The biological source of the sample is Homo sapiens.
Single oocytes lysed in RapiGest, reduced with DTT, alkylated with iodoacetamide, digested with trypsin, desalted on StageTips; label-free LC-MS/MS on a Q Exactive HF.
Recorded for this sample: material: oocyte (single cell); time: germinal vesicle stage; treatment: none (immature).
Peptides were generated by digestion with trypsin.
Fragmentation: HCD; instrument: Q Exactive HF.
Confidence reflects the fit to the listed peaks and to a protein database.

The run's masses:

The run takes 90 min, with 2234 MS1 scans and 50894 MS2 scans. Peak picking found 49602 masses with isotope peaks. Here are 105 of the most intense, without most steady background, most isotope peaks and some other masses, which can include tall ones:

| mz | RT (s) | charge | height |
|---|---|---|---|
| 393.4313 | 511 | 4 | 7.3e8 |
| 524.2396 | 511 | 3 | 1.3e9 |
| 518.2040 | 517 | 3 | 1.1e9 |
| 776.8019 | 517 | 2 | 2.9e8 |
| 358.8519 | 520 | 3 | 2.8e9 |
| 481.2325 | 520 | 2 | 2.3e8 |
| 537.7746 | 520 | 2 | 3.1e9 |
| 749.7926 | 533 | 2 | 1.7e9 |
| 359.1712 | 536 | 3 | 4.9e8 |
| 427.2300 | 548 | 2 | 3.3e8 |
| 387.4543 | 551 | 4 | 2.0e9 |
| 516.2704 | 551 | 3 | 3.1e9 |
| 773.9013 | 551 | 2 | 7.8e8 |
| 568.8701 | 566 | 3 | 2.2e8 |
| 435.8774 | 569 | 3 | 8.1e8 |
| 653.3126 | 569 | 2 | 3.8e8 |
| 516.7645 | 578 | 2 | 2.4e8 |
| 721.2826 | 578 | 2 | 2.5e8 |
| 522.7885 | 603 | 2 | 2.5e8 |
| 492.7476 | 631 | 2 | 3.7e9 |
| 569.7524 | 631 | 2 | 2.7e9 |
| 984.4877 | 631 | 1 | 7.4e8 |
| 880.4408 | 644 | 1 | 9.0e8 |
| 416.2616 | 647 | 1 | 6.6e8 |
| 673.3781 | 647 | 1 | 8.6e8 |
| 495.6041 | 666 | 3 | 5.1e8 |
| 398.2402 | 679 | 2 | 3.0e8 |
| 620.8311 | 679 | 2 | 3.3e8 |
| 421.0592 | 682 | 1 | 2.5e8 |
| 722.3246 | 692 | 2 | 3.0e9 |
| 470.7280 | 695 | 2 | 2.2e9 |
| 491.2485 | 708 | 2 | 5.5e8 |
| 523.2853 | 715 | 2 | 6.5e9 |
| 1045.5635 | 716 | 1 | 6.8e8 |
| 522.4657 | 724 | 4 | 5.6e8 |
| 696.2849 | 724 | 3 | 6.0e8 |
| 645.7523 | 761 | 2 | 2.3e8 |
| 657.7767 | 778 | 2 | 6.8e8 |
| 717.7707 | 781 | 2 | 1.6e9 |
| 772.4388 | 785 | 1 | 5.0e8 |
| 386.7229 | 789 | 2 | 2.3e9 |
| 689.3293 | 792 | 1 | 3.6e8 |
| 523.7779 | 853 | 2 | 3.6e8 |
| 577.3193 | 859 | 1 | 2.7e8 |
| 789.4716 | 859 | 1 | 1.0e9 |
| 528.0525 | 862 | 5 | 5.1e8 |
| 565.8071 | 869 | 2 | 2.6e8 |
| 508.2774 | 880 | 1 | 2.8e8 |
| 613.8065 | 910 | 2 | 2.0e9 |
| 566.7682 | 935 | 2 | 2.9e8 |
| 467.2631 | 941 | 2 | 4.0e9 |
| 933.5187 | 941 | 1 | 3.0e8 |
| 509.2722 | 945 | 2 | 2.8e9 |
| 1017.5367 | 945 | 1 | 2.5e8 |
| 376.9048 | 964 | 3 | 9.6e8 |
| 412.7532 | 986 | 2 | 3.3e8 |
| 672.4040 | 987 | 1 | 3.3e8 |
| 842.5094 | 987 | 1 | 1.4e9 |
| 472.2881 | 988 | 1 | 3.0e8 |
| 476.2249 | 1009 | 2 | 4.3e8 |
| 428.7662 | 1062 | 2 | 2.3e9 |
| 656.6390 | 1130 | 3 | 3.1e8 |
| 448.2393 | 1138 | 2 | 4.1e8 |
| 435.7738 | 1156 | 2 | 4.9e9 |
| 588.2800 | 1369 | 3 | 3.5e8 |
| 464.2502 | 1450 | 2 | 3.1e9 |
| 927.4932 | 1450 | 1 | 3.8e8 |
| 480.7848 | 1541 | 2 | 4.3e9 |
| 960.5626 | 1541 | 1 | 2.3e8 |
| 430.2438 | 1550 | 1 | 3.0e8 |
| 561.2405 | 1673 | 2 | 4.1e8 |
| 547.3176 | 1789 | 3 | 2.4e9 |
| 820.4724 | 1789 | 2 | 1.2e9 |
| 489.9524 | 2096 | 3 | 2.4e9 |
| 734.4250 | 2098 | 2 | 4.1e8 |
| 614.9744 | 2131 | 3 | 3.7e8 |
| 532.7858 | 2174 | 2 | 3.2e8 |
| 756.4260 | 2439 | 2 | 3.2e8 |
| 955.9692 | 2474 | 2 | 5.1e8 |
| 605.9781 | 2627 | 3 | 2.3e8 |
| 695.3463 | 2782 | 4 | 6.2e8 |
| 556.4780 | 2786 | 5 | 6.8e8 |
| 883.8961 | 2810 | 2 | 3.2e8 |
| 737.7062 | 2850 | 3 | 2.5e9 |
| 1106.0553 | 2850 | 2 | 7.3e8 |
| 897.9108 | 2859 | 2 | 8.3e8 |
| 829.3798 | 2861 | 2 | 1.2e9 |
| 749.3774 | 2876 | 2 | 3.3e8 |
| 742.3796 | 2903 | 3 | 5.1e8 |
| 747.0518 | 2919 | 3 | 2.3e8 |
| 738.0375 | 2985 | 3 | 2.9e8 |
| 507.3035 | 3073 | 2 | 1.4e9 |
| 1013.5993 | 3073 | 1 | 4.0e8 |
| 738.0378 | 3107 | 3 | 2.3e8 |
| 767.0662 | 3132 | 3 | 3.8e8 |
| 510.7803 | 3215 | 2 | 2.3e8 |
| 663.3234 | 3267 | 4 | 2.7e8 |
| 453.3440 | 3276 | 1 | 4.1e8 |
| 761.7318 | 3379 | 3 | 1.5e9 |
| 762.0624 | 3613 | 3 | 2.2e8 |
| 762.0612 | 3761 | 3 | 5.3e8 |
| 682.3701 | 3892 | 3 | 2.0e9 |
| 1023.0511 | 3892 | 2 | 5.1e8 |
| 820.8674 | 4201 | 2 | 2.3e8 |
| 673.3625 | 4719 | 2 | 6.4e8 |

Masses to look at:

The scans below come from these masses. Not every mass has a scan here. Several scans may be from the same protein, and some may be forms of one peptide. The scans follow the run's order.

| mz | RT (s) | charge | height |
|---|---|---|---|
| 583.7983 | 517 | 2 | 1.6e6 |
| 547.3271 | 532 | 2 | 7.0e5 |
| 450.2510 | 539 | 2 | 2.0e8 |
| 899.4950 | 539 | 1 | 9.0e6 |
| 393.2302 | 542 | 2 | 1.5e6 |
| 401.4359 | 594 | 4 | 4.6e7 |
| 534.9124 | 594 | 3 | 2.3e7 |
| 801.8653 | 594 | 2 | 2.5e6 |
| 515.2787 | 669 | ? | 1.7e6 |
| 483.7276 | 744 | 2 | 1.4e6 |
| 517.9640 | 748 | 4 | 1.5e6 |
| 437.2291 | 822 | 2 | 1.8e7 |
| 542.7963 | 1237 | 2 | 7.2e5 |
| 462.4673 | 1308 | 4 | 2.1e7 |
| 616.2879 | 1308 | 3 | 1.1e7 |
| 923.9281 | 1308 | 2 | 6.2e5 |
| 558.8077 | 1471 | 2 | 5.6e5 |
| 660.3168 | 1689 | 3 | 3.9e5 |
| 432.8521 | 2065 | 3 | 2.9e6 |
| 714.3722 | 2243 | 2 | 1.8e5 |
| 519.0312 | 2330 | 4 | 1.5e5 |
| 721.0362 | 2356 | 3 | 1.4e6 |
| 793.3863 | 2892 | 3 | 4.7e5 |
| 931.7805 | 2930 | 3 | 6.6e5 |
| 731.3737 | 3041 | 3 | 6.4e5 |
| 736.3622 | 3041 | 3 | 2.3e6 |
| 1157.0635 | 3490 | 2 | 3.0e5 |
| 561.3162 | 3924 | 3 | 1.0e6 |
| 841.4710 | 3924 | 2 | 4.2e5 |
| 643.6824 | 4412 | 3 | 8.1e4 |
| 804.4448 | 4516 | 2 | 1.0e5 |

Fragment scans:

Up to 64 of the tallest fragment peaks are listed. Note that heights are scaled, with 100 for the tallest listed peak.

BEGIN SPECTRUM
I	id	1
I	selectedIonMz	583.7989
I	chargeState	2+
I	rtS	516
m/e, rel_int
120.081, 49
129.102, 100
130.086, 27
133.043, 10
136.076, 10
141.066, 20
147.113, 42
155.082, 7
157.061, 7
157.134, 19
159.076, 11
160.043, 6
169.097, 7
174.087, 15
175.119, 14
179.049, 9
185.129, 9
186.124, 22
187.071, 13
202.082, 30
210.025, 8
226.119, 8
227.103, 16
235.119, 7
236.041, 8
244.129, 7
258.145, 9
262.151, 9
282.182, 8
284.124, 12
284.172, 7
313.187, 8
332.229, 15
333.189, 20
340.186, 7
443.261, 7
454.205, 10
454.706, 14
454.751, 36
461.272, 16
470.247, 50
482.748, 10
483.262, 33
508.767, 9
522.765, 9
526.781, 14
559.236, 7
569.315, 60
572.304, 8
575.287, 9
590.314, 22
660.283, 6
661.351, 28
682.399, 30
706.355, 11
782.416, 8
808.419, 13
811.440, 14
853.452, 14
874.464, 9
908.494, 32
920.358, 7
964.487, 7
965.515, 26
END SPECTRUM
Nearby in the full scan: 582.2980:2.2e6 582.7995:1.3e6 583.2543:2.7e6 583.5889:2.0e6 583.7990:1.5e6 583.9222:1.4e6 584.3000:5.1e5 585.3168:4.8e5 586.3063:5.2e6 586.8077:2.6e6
Hits:
1. NSGPEIVHASR (prob. 99%)
Protein: Poly(A)-specific ribonuclease PNLDC1 (PNLDC1, Q8NA58)
Fragment matches: 174.09 = a2, 175.12 = y1, 202.08 = b2, 262.15 = y2, 284.12 = GPE internal, 333.19 = y3, 340.19 = PEI internal, 454.75 = y8++, 470.25 = y4, 483.26 = y9++, 526.78 = y10++, 569.32 = y5, 575.29 = prec-NH3++, 682.40 = y6, 811.44 = y7, 908.49 = y8, 965.52 = y9

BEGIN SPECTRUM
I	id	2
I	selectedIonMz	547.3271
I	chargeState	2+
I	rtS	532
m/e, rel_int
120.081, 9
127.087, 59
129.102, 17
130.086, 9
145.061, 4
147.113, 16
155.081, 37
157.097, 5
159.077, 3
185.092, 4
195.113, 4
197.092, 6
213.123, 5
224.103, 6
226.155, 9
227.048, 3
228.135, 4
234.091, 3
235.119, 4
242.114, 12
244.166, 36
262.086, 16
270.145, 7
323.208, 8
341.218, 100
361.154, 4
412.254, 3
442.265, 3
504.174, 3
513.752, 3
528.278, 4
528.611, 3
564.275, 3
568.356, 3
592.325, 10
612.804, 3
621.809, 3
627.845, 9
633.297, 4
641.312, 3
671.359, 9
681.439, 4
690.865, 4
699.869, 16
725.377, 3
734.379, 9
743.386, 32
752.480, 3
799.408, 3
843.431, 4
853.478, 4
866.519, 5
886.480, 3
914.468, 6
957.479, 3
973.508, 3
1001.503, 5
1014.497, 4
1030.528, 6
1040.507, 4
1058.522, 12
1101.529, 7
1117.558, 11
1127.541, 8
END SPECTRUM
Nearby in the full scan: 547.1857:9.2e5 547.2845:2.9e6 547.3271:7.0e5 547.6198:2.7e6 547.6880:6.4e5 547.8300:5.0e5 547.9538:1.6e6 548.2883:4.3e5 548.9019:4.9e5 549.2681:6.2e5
Hits:
1. LNNAIRPPAK (prob. 98%)
Protein: Phosphatidylinositol-3,5-bisphosphate 3-phosphatase MTMR3 (MTMR3, Q13615)
Fragment matches: 129.10 = y1-H2O, 130.09 = y1-NH3, 147.11 = y1, 228.14 = b2, 412.25 = y4, 568.36 = y5, 681.44 = y6, 752.48 = y7, 866.52 = y8

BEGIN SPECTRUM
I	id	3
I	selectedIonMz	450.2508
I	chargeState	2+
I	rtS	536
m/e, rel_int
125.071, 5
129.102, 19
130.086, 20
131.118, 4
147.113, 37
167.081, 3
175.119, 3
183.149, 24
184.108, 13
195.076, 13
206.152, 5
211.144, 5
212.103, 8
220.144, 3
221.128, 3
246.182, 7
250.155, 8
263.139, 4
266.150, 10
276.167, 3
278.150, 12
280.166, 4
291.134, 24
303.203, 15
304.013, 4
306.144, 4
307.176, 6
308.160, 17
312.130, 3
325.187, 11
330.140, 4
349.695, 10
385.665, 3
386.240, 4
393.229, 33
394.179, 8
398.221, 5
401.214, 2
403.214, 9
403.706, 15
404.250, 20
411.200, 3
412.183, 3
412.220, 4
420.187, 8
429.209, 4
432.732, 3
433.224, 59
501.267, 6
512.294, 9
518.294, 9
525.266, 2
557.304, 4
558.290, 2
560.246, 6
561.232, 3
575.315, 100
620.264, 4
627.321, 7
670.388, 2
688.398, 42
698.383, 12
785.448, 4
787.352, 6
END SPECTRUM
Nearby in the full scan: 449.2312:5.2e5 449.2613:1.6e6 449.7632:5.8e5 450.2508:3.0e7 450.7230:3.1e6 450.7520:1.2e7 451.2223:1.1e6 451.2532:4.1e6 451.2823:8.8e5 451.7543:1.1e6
Hits:
1. NPIGNTGVK (prob. 99%)
Protein: NACHT, LRR and PYD domains-containing protein 2 (NLRP2, Q9NX02)
Fragment matches: 129.10 = y1-H2O, 130.09 = y1-NH3, 147.11 = y1, 183.15 = PI-CO internal, 184.11 = a2, 195.08 = b2-NH3, 211.14 = PI internal, 212.10 = b2, 246.18 = y2, 303.20 = y3, 307.18 = b3-H2O, 308.16 = b3-NH3, 325.19 = b3, 330.14 = GNTG internal, 386.24 = y4-H2O, 393.23 = y8++, 404.25 = y4, 501.27 = y5-NH3, 518.29 = y5, 557.30 = y6-H2O, 558.29 = y6-NH3, 575.32 = y6, 670.39 = y7-H2O, 688.40 = y7, 785.45 = y8

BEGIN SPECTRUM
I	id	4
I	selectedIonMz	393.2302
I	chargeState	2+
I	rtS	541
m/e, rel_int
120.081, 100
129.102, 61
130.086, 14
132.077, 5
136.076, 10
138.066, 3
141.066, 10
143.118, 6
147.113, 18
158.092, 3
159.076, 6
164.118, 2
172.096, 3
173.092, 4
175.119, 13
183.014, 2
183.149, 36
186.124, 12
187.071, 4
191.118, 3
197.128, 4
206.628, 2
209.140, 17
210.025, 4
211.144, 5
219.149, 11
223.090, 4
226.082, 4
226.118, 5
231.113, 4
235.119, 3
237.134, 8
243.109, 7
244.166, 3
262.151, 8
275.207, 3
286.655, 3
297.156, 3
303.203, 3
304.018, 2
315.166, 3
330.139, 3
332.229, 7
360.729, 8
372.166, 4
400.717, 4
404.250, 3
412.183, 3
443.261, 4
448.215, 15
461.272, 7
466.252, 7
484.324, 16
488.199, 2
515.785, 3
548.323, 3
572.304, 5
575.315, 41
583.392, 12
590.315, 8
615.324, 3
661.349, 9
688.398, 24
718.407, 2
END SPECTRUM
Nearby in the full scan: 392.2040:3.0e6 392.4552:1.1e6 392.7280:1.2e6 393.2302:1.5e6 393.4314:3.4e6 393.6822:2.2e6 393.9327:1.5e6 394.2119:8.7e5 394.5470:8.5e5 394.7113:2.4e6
Hits:
1. PLNKEGK (prob. 45%)
2. PIGNTGVK (prob. 15%)
Different peptides fit this precursor.
Fragment matches for the first candidate: 129.10 = y1-H2O, 130.09 = y1-NH3, 147.11 = y1, 183.15 = a2, 186.12 = y2-H2O, 211.14 = b2, 315.17 = y3-H2O, 443.26 = y4-H2O, 461.27 = y4, 575.32 = y5, 688.40 = y6

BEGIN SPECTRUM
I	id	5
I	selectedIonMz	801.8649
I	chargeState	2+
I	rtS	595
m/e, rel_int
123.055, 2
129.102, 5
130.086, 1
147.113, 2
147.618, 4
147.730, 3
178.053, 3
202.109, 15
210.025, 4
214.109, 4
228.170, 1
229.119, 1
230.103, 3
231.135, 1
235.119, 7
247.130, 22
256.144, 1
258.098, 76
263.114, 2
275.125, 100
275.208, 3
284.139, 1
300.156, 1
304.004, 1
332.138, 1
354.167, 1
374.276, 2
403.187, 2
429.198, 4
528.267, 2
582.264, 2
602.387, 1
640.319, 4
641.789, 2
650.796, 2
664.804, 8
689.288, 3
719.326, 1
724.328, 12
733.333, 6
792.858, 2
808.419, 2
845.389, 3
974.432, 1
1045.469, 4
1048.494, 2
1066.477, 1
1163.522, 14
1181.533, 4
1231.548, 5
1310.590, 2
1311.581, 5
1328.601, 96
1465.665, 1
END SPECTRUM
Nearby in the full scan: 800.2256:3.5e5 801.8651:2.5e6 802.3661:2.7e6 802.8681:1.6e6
Hits:
1. HHPWAERPSSHDF (prob. 99%)
Protein: NACHT, LRR and PYD domains-containing protein 2 (NLRP2, Q9NX02)
Fragment matches: 235.12 = HP internal, 247.13 = a2, 256.14 = PW-CO internal, 275.13 = b2, 284.14 = PW internal, 354.17 = b3-H2O, 640.32 = PWAER internal, 664.80 = y11++, 689.29 = y6, 719.33 = b12++, 724.33 = y12-H2O++, 733.33 = y12++, 792.86 = prec-H2O++, 845.39 = y7, 974.43 = y8, 1045.47 = y9, 1231.55 = y10, 1310.59 = y11-H2O, 1311.58 = y11-NH3, 1328.60 = y11, 1465.67 = y12

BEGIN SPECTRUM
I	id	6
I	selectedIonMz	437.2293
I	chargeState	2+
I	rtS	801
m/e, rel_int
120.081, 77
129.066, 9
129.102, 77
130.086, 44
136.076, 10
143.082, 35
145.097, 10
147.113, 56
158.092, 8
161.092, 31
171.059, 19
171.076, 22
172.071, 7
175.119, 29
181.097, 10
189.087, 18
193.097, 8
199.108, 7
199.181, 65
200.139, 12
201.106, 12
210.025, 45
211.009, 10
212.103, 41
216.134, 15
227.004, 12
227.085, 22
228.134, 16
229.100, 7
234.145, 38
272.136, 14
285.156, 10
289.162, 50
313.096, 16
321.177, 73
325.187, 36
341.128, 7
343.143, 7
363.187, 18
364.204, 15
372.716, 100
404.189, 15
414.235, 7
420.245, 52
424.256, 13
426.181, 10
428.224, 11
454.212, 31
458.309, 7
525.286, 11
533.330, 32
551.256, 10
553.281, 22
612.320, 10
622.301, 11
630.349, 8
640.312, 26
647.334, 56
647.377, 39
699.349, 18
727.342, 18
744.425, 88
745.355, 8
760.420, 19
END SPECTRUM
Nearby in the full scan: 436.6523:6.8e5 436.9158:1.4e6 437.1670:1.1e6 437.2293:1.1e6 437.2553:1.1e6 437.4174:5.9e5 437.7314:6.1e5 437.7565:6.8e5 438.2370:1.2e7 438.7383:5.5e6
Hits:
1. KSHWTSK (prob. 20%)
2. QRGPNSSK (prob. 10%)
Different peptides fit this precursor.
Protein: Membrane-associated guanylate kinase, WW and PDZ domain-containing protein 2 (MAGI2, Q86UL8), if the peptide is right
Fragment matches for the first candidate: 129.10 = y1-H2O, 130.09 = y1-NH3, 147.11 = y1, 199.11 = b2-NH3, 216.13 = b2, 234.15 = y2, 428.22 = prec-H2O++, 612.32 = a5, 622.30 = b5-H2O, 640.31 = b5, 699.35 = a6, 727.34 = b6, 745.36 = y6

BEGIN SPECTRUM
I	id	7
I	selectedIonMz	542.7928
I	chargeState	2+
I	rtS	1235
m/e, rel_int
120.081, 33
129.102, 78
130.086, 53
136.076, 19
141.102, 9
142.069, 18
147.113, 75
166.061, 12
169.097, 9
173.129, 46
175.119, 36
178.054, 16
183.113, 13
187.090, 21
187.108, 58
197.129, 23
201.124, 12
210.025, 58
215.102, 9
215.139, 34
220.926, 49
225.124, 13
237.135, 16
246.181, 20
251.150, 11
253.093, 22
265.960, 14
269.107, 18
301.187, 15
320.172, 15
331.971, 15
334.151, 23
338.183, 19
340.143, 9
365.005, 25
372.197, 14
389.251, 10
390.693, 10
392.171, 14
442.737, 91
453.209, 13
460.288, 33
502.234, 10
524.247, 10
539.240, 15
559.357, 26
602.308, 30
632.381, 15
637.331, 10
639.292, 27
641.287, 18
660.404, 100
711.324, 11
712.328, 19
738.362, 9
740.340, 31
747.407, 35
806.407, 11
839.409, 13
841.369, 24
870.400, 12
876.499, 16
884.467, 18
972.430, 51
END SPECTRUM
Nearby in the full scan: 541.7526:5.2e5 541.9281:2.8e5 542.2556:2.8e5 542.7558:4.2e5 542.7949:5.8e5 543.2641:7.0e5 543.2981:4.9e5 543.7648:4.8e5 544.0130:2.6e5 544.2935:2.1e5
Hits:
1. SLHDALCVVK (prob. 99%)
Protein: T-complex protein 1 subunit alpha (TCP1, P17987)
Fragment matches: 129.10 = y1-H2O, 130.09 = y1-NH3, 147.11 = y1, 173.13 = a2, 183.11 = b2-H2O, 201.12 = b2, 246.18 = y2, 320.17 = b3-H2O, 338.18 = b3, 442.74 = y8++, 453.21 = b4, 524.25 = b5, 632.38 = y6, 637.33 = b6, 740.34 = b7, 747.41 = y7, 839.41 = b8, 884.47 = y8

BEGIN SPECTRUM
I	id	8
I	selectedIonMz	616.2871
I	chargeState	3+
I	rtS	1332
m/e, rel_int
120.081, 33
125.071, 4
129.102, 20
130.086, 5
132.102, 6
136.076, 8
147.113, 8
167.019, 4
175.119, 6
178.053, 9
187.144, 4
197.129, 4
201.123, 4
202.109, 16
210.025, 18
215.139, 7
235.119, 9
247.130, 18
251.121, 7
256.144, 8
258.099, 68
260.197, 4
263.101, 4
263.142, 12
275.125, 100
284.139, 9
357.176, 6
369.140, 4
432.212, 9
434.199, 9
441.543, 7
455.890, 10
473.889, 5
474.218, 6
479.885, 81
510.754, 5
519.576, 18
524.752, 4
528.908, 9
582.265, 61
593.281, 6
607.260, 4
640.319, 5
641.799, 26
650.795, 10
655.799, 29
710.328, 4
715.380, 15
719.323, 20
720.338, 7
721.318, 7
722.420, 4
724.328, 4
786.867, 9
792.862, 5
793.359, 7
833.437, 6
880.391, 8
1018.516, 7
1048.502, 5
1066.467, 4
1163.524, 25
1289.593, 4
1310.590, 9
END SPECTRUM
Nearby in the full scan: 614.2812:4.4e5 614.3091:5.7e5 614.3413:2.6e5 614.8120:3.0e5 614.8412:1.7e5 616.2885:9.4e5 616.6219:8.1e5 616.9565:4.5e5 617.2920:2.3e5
Against scan 5, the neutral mass is about 244.12 Da heavier. Recurring here: scan 5's b2 and b12++. Shifted by that mass, divided by the ion's charge: that scan's y9 to 1289.59 (y11 here), y11++ to 786.87 (y13++ here).
Hits:
1. HHPWAERPSSHDFMI (prob. 90%)
Protein: NACHT, LRR and PYD domains-containing protein 2 (NLRP2, Q9NX02)
Fragment matches: 120.08 = imm(F), 132.10 = y1, 247.13 = a2, 263.14 = y2, 275.13 = b2, 593.28 = b10++, 640.32 = PWAER internal, 719.32 = b12++, 786.87 = y13++, 792.86 = b13++, 793.36 = b13++ iso1, 1289.59 = y11

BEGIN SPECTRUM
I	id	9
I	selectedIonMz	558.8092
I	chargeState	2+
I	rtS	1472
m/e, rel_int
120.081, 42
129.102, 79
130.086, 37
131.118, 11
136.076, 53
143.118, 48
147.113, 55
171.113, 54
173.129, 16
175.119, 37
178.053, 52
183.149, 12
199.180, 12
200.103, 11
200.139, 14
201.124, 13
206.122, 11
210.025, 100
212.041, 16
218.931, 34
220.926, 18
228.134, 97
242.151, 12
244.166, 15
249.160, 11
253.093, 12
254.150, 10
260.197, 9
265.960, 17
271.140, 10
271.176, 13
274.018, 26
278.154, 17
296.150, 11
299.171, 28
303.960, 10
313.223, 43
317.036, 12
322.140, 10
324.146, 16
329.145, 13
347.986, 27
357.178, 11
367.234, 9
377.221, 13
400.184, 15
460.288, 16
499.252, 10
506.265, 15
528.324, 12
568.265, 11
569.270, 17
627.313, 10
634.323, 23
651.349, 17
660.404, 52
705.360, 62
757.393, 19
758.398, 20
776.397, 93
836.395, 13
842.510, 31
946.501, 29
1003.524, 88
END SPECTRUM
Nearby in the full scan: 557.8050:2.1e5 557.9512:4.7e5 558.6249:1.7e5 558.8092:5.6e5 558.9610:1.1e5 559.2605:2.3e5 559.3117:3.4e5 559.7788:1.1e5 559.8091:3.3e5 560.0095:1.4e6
Hits:
1. IGGLAAQEVMK (prob. 99%)
Protein: Ubiquitin-like modifier-activating enzyme 1 (UBA1, P22314)
Fragment matches: 129.10 = y1-H2O, 130.09 = y1-NH3, 143.12 = a2, 147.11 = y1, 171.11 = b2, 200.14 = a3, 228.13 = b3, 242.15 = GLA internal, 271.14 = AAQ internal, 278.15 = y2, 299.17 = GGLA internal, 329.15 = AQE internal, 357.18 = QEV internal, 377.22 = y3, 400.18 = AAQE internal, 506.27 = y4, 634.32 = y5, 705.36 = y6, 776.40 = y7, 946.50 = y9, 1003.52 = y10

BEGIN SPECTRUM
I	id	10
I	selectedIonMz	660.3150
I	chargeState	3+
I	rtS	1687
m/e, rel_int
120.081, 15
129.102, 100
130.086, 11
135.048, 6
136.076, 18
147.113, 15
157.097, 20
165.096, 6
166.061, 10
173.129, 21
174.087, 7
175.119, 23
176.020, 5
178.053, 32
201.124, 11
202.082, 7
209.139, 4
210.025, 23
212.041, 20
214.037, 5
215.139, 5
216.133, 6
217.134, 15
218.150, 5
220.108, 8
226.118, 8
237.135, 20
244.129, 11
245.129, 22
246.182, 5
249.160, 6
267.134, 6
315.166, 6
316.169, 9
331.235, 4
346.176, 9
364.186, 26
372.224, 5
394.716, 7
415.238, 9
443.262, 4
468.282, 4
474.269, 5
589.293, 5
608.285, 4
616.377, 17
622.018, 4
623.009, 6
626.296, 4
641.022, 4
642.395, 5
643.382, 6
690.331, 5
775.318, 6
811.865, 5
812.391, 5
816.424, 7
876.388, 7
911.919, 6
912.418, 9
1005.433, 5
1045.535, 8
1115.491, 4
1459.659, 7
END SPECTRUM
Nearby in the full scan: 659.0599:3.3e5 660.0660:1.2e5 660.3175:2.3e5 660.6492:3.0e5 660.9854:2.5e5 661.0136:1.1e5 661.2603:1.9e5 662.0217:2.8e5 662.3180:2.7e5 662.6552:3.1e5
Hits:
1. GVSLTNHHFYDESKPFT (prob. 80%)
Protein: Glucosidase 2 subunit beta (PRKCSH, P14314), if the peptide is right
Fragment matches: 120.08 = imm(F), 129.10 = a2, 136.08 = imm(Y), 157.10 = b2, 216.13 = a3, 226.12 = b3-H2O, 244.13 = b3, 267.13 = y2, 346.18 = y3-H2O, 364.19 = y3, 474.27 = y4-H2O, 608.29 = y15+++, 811.87 = y13++, 911.92 = y15++, 912.42 = y15++ iso1

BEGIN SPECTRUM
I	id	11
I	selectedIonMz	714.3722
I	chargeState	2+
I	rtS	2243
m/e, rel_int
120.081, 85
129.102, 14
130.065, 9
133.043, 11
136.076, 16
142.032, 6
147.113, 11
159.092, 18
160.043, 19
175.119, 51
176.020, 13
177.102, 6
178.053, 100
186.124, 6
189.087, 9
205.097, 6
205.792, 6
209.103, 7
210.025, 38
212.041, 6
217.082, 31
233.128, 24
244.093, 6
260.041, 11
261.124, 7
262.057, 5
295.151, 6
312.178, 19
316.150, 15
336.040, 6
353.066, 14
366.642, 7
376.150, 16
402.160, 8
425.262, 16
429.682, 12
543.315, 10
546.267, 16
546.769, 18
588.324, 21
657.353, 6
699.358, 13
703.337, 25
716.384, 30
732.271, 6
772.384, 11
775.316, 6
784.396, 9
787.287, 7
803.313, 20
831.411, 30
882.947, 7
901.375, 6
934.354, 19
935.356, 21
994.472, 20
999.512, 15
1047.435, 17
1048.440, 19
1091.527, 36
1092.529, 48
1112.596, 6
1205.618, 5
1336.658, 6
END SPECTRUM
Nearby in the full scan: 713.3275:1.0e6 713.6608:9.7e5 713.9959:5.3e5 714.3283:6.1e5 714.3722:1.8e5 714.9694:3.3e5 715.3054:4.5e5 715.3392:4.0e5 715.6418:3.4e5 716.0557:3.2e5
Hits:
1. SEVLNIDNPDLAK (prob. 90%)
Protein: tRNA wybutosine-synthesizing protein 5 (TYW5, A2RUC4)
Fragment matches: 129.10 = y1-H2O, 147.11 = y1, 189.09 = a2, 217.08 = b2, 316.15 = b3, 543.32 = y5, 657.35 = y6, 772.38 = y7, 999.51 = y9, 1112.60 = y10

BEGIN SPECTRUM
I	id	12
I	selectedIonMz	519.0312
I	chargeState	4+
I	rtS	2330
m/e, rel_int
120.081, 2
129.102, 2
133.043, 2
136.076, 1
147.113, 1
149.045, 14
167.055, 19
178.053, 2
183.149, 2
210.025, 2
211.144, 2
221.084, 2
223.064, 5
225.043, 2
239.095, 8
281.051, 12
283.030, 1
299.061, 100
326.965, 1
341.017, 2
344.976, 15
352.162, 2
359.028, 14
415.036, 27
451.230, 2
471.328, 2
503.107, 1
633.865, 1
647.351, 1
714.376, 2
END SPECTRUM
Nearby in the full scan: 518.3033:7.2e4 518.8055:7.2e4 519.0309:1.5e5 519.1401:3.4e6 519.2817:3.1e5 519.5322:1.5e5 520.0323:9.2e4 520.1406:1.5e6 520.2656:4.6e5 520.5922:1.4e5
Hits:
1. DVHVPVC[+57.0215]PLC[+57.0215]NTPIPVKK (prob. 90%)
Protein: AN1-type zinc finger protein 2A (ZFAND2A, Q8N6M9)
Fragment matches: 129.10 = y1-H2O, 133.04 = imm(C(cam)), 147.11 = y1, 352.16 = b3, 451.23 = b4, 471.33 = y4, 633.87 = y11++, 647.35 = b6

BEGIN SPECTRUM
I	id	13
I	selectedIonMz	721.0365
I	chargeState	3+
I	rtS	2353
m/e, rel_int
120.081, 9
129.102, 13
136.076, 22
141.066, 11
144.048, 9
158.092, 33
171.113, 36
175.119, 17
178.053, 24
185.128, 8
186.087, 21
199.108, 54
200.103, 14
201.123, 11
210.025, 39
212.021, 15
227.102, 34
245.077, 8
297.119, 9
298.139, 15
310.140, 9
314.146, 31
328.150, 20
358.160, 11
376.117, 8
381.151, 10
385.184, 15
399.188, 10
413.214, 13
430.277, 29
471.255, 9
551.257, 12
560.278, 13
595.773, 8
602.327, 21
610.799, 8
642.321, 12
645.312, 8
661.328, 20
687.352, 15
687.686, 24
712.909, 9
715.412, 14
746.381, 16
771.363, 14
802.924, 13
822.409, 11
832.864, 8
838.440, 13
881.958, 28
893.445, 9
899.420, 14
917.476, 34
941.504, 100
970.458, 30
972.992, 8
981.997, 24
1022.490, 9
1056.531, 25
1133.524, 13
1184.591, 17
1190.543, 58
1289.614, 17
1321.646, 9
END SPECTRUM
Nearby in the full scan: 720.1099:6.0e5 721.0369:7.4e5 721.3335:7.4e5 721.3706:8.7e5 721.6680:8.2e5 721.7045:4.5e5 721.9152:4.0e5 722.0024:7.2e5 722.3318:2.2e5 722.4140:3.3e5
Hits:
1. TPEASAIGLHQDPELGDAALR (prob. 99%)
Protein: Phosphatidylinositol-3,5-bisphosphate 3-phosphatase MTMR3 (MTMR3, Q13615)
Fragment matches: 158.09 = y1-NH3, 171.11 = a2, 175.12 = y1, 185.13 = AI internal, 199.11 = b2, 227.10 = PE internal, 298.14 = PEA internal, 310.14 = b3-H2O, 328.15 = b3, 381.15 = HQD internal, 399.19 = b4, 430.28 = y4, 471.26 = y9++, 602.33 = y6, 610.80 = b12++, 661.33 = y12++, 687.35 = y20+++, 687.69 = y20+++ iso1, 715.41 = y7, 746.38 = y14++, 802.92 = y15++, 838.44 = y16++, 881.96 = y17++, 917.48 = y18++, 941.50 = y9, 972.99 = y19-H2O++, 982.00 = y19++, 1056.53 = y10, 1184.59 = y11, 1321.65 = y12
Probably co-isolated: NAQAIEDMVGYAQETQHEK, charge 3, m/z 721.33; its peaks: 186.09 = b2, 314.15 = b3, 385.18 = b4, 413.21 = y3, 642.32 = y5, 771.36 = y6, 899.42 = y7, 970.46 = y8, 1133.52 = y9, 1190.54 = y10, 1289.61 = y11

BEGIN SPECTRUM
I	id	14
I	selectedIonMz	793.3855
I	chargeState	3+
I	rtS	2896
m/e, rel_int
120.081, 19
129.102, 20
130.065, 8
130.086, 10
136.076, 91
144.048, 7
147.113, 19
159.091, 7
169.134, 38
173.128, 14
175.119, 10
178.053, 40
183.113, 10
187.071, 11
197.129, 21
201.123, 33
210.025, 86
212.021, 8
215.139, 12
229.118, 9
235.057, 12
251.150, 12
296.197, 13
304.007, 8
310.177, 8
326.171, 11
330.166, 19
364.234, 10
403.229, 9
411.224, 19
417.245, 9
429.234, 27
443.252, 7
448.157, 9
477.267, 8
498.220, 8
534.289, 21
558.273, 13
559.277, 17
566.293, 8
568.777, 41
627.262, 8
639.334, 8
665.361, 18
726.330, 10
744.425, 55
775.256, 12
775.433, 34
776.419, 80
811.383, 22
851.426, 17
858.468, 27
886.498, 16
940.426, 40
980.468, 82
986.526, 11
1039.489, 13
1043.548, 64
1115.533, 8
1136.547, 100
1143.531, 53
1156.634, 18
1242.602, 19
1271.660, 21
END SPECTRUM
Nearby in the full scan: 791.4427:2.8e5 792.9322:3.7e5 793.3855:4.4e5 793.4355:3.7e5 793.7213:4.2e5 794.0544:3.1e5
Hits:
1. LHISDVEGEYVPVEGDEVTYK (prob. 99%)
Protein: Calcium-regulated heat-stable protein 1 (CARHSP1, Q9Y2V2)
Fragment matches: 129.10 = y1-H2O, 130.09 = y1-NH3, 136.08 = imm(Y), 147.11 = y1, 251.15 = b2, 296.20 = VPV internal, 310.18 = y2, 326.17 = PVE internal, 330.17 = EVT internal, 364.23 = b3, 411.22 = y3, 498.22 = PVEGD internal, 566.29 = b5, 568.78 = y10++, 627.26 = PVEGDE internal, 639.33 = y5, 665.36 = b6, 811.38 = y7, 851.43 = b8, 940.43 = y8, 980.47 = b9, 1039.49 = y9, 1115.53 = a10, 1136.55 = y10, 1143.53 = b10, 1242.60 = b11

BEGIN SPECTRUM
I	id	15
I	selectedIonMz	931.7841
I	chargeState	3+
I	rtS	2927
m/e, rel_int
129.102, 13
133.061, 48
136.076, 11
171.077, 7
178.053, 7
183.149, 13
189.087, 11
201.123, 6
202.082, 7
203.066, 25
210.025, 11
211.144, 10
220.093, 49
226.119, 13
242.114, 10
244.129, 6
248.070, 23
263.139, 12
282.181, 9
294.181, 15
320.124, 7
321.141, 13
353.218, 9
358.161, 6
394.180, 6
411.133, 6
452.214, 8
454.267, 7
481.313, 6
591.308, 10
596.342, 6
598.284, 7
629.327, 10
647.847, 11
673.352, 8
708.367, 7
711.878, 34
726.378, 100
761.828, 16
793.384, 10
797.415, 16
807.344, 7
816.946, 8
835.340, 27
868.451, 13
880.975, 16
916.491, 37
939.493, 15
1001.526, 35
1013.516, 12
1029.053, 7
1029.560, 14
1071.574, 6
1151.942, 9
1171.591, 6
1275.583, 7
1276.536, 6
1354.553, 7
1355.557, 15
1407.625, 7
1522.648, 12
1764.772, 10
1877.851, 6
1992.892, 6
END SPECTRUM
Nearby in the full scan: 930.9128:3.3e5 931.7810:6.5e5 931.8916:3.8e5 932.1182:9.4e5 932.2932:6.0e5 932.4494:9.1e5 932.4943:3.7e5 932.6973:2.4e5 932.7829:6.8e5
Hits:
1. SC[+57.0215]YSSLHPTSSSIDLELDKPIAATSN (prob. 90%)
Protein: Phosphatidylinositol-3,5-bisphosphate 3-phosphatase MTMR3 (MTMR3, Q13615)
Fragment matches: 133.06 = y1, 136.08 = imm(Y), 202.08 = y2-H2O, 203.07 = y2-NH3, 220.09 = y2, 226.12 = AAT-H2O internal, 244.13 = AAT internal, 248.07 = b2, 282.18 = PIA internal, 321.14 = y3, 353.22 = PIAA internal, 358.16 = DLE internal, 411.13 = b3, 454.27 = LDKP internal, 673.35 = y7, 761.83 = b14++, 807.34 = a7, 835.34 = b7, 1029.56 = y10, 1276.54 = b12-H2O, 1407.63 = b13, 1522.65 = b14, 1764.77 = b16, 1877.85 = b17, 1992.89 = b18

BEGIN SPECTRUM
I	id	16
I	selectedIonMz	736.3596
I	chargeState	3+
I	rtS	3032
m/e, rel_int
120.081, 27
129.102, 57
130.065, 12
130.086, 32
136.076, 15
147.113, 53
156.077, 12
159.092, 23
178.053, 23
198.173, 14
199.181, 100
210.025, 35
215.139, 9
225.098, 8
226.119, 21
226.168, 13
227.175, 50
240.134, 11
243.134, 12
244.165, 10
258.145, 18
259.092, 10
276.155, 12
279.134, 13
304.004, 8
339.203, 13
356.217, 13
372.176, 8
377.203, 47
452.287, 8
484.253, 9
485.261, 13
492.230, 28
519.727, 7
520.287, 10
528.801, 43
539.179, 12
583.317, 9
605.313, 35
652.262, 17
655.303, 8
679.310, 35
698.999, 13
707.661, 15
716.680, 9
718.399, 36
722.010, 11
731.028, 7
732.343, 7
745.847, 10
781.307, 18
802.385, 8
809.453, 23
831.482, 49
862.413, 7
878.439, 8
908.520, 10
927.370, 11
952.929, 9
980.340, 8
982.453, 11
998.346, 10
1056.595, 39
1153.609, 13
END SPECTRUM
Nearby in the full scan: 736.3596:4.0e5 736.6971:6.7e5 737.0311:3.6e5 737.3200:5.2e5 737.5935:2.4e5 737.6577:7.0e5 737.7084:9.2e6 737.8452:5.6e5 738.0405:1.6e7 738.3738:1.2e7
Hits:
1. LLEEIEEKNPQLIIDTEK with an iron(III) ion in place of three protons (+52.911 Da); the site is not settled (prob. 90%)
Protein: NACHT, LRR and PYD domains-containing protein 2 (NLRP2, Q9NX02)
Fragment matches: 129.10 = y1-H2O, 130.09 = y1-NH3, 147.11 = y1, 199.18 = a2, 215.14 = LE-CO internal, 226.12 = PQ internal, 227.18 = b2, 243.13 = LE internal, 258.15 = y2-H2O, 259.09 = EE internal, 276.16 = y2, 339.20 = PQL internal, 356.22 = b3, 372.18 = LEE internal, 377.20 = y3, 452.29 = PQLI internal, 485.26 = b4, 492.23 = y4, 520.29 = y9-NH3++, 528.80 = y9++, 605.31 = y5, 718.40 = y6, 831.48 = y7, 1056.60 = y9, 1153.61 = y10-NH3

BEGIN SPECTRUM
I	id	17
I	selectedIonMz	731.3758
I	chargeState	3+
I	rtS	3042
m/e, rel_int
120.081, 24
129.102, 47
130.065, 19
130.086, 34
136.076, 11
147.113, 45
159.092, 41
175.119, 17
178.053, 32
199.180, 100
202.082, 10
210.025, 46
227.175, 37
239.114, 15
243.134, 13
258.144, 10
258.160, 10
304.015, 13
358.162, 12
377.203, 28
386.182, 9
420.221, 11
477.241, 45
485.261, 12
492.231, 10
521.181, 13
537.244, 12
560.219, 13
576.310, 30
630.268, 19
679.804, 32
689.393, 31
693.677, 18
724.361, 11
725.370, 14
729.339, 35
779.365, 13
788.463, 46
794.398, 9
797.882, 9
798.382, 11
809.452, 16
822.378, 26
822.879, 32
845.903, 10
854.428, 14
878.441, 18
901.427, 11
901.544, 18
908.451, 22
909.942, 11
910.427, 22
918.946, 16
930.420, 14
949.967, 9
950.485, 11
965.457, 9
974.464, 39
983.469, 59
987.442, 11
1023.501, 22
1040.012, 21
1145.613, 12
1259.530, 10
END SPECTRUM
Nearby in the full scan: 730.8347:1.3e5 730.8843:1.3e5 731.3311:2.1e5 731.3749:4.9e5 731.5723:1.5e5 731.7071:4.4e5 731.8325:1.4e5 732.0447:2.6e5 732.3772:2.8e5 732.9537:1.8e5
Against scan 16, the neutral mass is about 14.95 Da lighter. Shared peaks include scan 16's b2, b4, y1, y3 and y4.
Hits:
1. LLEEIEEKNPQLIIDTEK with a potassium ion in place of a proton (+37.956 Da); the site is not settled (prob. 90%)
Protein: NACHT, LRR and PYD domains-containing protein 2 (NLRP2, Q9NX02)
Fragment matches: 129.10 = y1-H2O, 130.09 = y1-NH3, 147.11 = y1, 199.18 = a2, 227.18 = b2, 243.13 = LE internal, 258.14 = y2-H2O, 377.20 = y3, 485.26 = b4, 492.23 = y4, 693.68 = y17+++, 724.36 = y12-H2O++, 725.37 = prec-H2O+++, 729.34 = b12-NH3++, 794.40 = b13++, 797.88 = y13++, 798.38 = y13++ iso1, 845.90 = y14-NH3++, 854.43 = y14++, 908.45 = b15++, 909.94 = y15-H2O++, 910.43 = y15-NH3++, 918.95 = y15++, 949.97 = b16-H2O++, 950.49 = b16-NH3++, 974.46 = y16-H2O++, 983.47 = y16++, 1023.50 = b17++, 1040.01 = y17++

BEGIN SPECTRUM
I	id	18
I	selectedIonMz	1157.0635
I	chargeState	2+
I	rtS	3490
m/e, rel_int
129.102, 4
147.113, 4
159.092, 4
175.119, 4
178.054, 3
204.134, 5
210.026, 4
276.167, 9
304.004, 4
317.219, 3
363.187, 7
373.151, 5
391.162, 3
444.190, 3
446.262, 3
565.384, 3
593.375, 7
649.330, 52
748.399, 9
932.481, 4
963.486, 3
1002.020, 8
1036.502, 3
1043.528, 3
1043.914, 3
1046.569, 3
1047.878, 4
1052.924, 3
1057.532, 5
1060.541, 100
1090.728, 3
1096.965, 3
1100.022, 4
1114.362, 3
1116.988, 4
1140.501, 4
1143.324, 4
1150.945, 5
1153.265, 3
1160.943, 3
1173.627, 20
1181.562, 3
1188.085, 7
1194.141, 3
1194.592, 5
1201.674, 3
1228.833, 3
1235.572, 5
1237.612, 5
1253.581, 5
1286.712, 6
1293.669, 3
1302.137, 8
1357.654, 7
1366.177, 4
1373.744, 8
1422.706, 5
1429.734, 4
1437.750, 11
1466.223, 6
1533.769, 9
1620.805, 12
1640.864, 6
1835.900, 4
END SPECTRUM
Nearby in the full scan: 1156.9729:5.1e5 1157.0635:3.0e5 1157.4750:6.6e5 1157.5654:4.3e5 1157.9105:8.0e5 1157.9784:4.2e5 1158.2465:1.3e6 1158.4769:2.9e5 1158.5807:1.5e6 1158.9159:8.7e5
Hits:
1. VGYGTSQSC[+57.0215]SLLPSQVPFETR (prob. 99%)
Protein: Phosphatidylinositol-3,5-bisphosphate 3-phosphatase MTMR3 (MTMR3, Q13615)
Fragment matches: 129.10 = a2, 175.12 = y1, 276.17 = y2, 649.33 = y5, 748.40 = y6, 963.49 = y8, 1060.54 = y9, 1140.50 = b11, 1173.63 = y10, 1235.57 = b12-H2O, 1253.58 = b12, 1286.71 = y11, 1373.74 = y12, 1533.77 = y13, 1620.81 = y14, 1835.90 = y16
Probably co-isolated: WSGPLSLQEVDEQPQHPLHVTYAGAAVDELGK, charge 3, m/z 1157.91; its peaks: 147.11 = y1, 204.13 = y2, 317.22 = y3, 446.26 = y4, 1194.59 = y12, 1293.67 = y13, 1640.86 = y16

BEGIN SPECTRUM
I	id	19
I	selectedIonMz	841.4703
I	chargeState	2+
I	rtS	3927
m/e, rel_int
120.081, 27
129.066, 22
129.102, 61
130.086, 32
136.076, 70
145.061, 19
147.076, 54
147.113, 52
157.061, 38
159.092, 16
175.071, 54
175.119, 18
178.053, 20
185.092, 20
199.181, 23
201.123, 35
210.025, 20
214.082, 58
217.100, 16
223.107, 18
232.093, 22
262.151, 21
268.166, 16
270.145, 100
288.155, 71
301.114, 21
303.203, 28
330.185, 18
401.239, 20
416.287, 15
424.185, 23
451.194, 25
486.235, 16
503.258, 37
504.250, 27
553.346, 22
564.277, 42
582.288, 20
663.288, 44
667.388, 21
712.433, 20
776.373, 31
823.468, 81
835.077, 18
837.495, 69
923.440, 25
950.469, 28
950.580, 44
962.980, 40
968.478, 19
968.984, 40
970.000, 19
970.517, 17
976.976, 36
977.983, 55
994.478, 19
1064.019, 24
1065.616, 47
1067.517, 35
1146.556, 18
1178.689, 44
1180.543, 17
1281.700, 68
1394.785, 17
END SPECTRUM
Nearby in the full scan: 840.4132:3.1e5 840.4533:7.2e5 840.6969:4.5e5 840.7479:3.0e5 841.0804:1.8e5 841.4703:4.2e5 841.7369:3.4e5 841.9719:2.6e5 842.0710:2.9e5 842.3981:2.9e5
Hits:
1. SSLLCLDLGLNHIGVK (prob. 99%)
Protein: NACHT, LRR and PYD domains-containing protein 2 (NLRP2, Q9NX02)
Fragment matches: 129.10 = y1-H2O, 130.09 = y1-NH3, 147.08 = a2, 147.11 = y1, 157.06 = b2-H2O, 175.07 = b2, 270.15 = b3-H2O, 288.16 = b3, 303.20 = y3, 330.19 = LLC internal, 401.24 = b4, 416.29 = y4, 486.24 = b5-H2O, 504.25 = b5, 553.35 = y5, 667.39 = y6, 837.50 = y8, 950.58 = y9, 1178.69 = y11, 1281.70 = y12, 1394.79 = y13

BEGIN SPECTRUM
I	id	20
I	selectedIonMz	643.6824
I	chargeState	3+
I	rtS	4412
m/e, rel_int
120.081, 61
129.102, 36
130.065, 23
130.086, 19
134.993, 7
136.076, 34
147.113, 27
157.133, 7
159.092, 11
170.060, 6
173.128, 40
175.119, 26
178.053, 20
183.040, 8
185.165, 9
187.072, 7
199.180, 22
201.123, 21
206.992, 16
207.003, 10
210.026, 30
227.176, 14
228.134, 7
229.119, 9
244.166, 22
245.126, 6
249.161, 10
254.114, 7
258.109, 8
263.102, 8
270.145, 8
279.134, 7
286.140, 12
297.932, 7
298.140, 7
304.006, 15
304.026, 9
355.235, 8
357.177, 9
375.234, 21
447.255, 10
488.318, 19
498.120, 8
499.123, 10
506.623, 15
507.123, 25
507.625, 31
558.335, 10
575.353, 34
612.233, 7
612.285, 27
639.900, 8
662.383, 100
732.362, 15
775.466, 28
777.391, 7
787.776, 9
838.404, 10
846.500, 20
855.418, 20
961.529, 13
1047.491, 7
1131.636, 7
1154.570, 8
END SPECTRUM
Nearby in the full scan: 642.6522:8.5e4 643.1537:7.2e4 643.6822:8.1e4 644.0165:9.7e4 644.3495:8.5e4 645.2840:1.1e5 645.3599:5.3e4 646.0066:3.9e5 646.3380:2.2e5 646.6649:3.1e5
Hits:
1. IIQEQDAGLDALSSIISR (prob. 99%)
Protein: Syntaxin-8 (STX8, Q9UNK0)
Fragment matches: 175.12 = y1, 199.18 = a2, 227.18 = b2, 245.13 = y2-NH3, 286.14 = GLD internal, 355.24 = b3, 357.18 = DAGL internal, 375.23 = y3, 488.32 = y4, 575.35 = y5, 662.38 = y6, 775.47 = y7, 846.50 = y8, 855.42 = b8, 961.53 = y9, 1131.64 = y11, 1154.57 = b11

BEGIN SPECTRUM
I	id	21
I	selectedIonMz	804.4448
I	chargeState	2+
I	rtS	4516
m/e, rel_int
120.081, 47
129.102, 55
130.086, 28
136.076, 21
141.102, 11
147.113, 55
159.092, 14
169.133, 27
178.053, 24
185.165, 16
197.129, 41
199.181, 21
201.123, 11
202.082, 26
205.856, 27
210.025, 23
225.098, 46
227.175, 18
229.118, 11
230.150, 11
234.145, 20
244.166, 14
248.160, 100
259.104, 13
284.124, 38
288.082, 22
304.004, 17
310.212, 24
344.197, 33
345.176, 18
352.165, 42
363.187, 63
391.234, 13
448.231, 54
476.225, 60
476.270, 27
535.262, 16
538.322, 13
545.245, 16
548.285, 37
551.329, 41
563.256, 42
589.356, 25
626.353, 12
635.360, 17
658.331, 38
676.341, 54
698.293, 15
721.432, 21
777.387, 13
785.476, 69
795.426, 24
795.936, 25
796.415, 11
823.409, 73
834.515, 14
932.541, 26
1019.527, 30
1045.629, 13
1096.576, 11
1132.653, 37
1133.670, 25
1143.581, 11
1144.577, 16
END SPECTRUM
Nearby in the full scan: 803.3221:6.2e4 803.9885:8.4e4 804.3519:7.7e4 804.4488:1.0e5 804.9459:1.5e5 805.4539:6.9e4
Hits:
1. [-17.0265]-QNIHSLFPVLIDTK (prob. 99%)
Protein: Poly(A)-specific ribonuclease PNLDC1 (PNLDC1, Q8NA58)
Fragment matches: 120.08 = imm(F), 129.10 = y1-H2O, 130.09 = y1-NH3, 147.11 = y1, 169.13 = PV-CO internal, 197.13 = PV internal, 199.18 = LI-CO internal, 201.12 = SL internal, 225.10 = HS internal, 227.18 = LI internal, 229.12 = ID internal, 230.15 = y2-H2O, 248.16 = y2, 310.21 = PVL internal, 344.20 = FPV internal, 345.18 = y3-H2O, 363.19 = y3, 448.23 = a4, 476.23 = b4, 476.27 = y4, 535.26 = a5, 538.32 = PVLID internal, 545.25 = b5-H2O, 563.26 = b5, 589.36 = y5, 626.35 = y11-H2O++, 635.36 = y11++, 658.33 = b6-H2O, 676.34 = b6, 785.48 = y7, 795.94 = prec-NH3++, 823.41 = b7, 932.54 = y8, 1019.53 = b9, 1045.63 = y9, 1132.65 = y10

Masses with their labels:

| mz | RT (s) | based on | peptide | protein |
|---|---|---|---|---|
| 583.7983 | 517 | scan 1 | NSGPEIVHASR | PNLDC1 |
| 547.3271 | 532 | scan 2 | LNNAIRPPAK | MTMR3 |
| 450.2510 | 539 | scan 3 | NPIGNTGVK | NLRP2 |
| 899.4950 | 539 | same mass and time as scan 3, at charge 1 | NPIGNTGVK | NLRP2 |
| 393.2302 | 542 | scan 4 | PLNKEGK (only a guess) | - |
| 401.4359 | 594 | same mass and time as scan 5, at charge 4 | HHPWAERPSSHDF | NLRP2 |
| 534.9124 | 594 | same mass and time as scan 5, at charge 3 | HHPWAERPSSHDF | NLRP2 |
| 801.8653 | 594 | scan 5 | HHPWAERPSSHDF | NLRP2 |
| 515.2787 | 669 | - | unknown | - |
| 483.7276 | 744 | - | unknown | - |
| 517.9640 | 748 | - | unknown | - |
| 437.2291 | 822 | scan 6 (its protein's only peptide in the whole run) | KSHWTSK (only a guess) | MAGI2, if the peptide is right (rests on one peptide) |
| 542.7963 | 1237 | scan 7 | SLHDALCVVK | TCP1 |
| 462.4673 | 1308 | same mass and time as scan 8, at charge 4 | HHPWAERPSSHDFMI | NLRP2 |
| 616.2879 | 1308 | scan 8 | HHPWAERPSSHDFMI | NLRP2 |
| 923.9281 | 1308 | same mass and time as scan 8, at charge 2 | HHPWAERPSSHDFMI | NLRP2 |
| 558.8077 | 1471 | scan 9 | IGGLAAQEVMK | UBA1 |
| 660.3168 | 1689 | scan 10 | GVSLTNHHFYDESKPFT (uncertain) | PRKCSH, if the peptide is right |
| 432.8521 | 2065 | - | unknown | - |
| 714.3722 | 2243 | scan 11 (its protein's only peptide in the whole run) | SEVLNIDNPDLAK | TYW5 (rests on one peptide) |
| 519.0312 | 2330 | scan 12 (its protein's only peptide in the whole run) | DVHVPVC[+57.0215]PLC[+57.0215]NTPIPVKK | ZFAND2A (rests on one peptide) |
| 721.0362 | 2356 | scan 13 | TPEASAIGLHQDPELGDAALR | MTMR3 |
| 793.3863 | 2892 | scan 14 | LHISDVEGEYVPVEGDEVTYK | CARHSP1 |
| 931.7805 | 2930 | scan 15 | SC[+57.0215]YSSLHPTSSSIDLELDKPIAATSN | MTMR3 |
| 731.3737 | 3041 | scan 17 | LLEEIEEKNPQLIIDTEK and a potassium ion in place of a proton (+37.956 Da), position not fixed by the fragments | NLRP2 |
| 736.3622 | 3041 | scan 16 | LLEEIEEKNPQLIIDTEK + an iron(III) ion in place of three protons (+52.911 Da) (site open) | NLRP2 |
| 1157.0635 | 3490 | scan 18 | VGYGTSQSC[+57.0215]SLLPSQVPFETR | MTMR3 |
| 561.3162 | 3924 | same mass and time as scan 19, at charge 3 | SSLLCLDLGLNHIGVK | NLRP2 |
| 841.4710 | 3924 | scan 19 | SSLLCLDLGLNHIGVK | NLRP2 |
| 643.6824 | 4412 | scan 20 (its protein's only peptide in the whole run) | IIQEQDAGLDALSSIISR | STX8 (rests on one peptide) |
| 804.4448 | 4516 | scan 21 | [-17.0265]-QNIHSLFPVLIDTK | PNLDC1 |

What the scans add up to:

- Scans 1 and 21: 2 peptides of Poly(A)-specific ribonuclease PNLDC1 (PNLDC1, Q8NA58). These scans cover residues 281-294 and 328-338 of its 520 residues.
- Scans 2, 13, 15 and 18: 4 peptides of Phosphatidylinositol-3,5-bisphosphate 3-phosphatase MTMR3 (MTMR3, Q13615). These scans cover residues 114-123, 731-751, 818-838 and 1173-1198 of its 1198 residues.
- Scans 3, 5, 8, 16, 17 and 19: 5 peptides of NACHT, LRR and PYD domains-containing protein 2 (NLRP2, Q9NX02). These scans cover residues 878-886, 925-940 and 1030-1062 of its 1062 residues.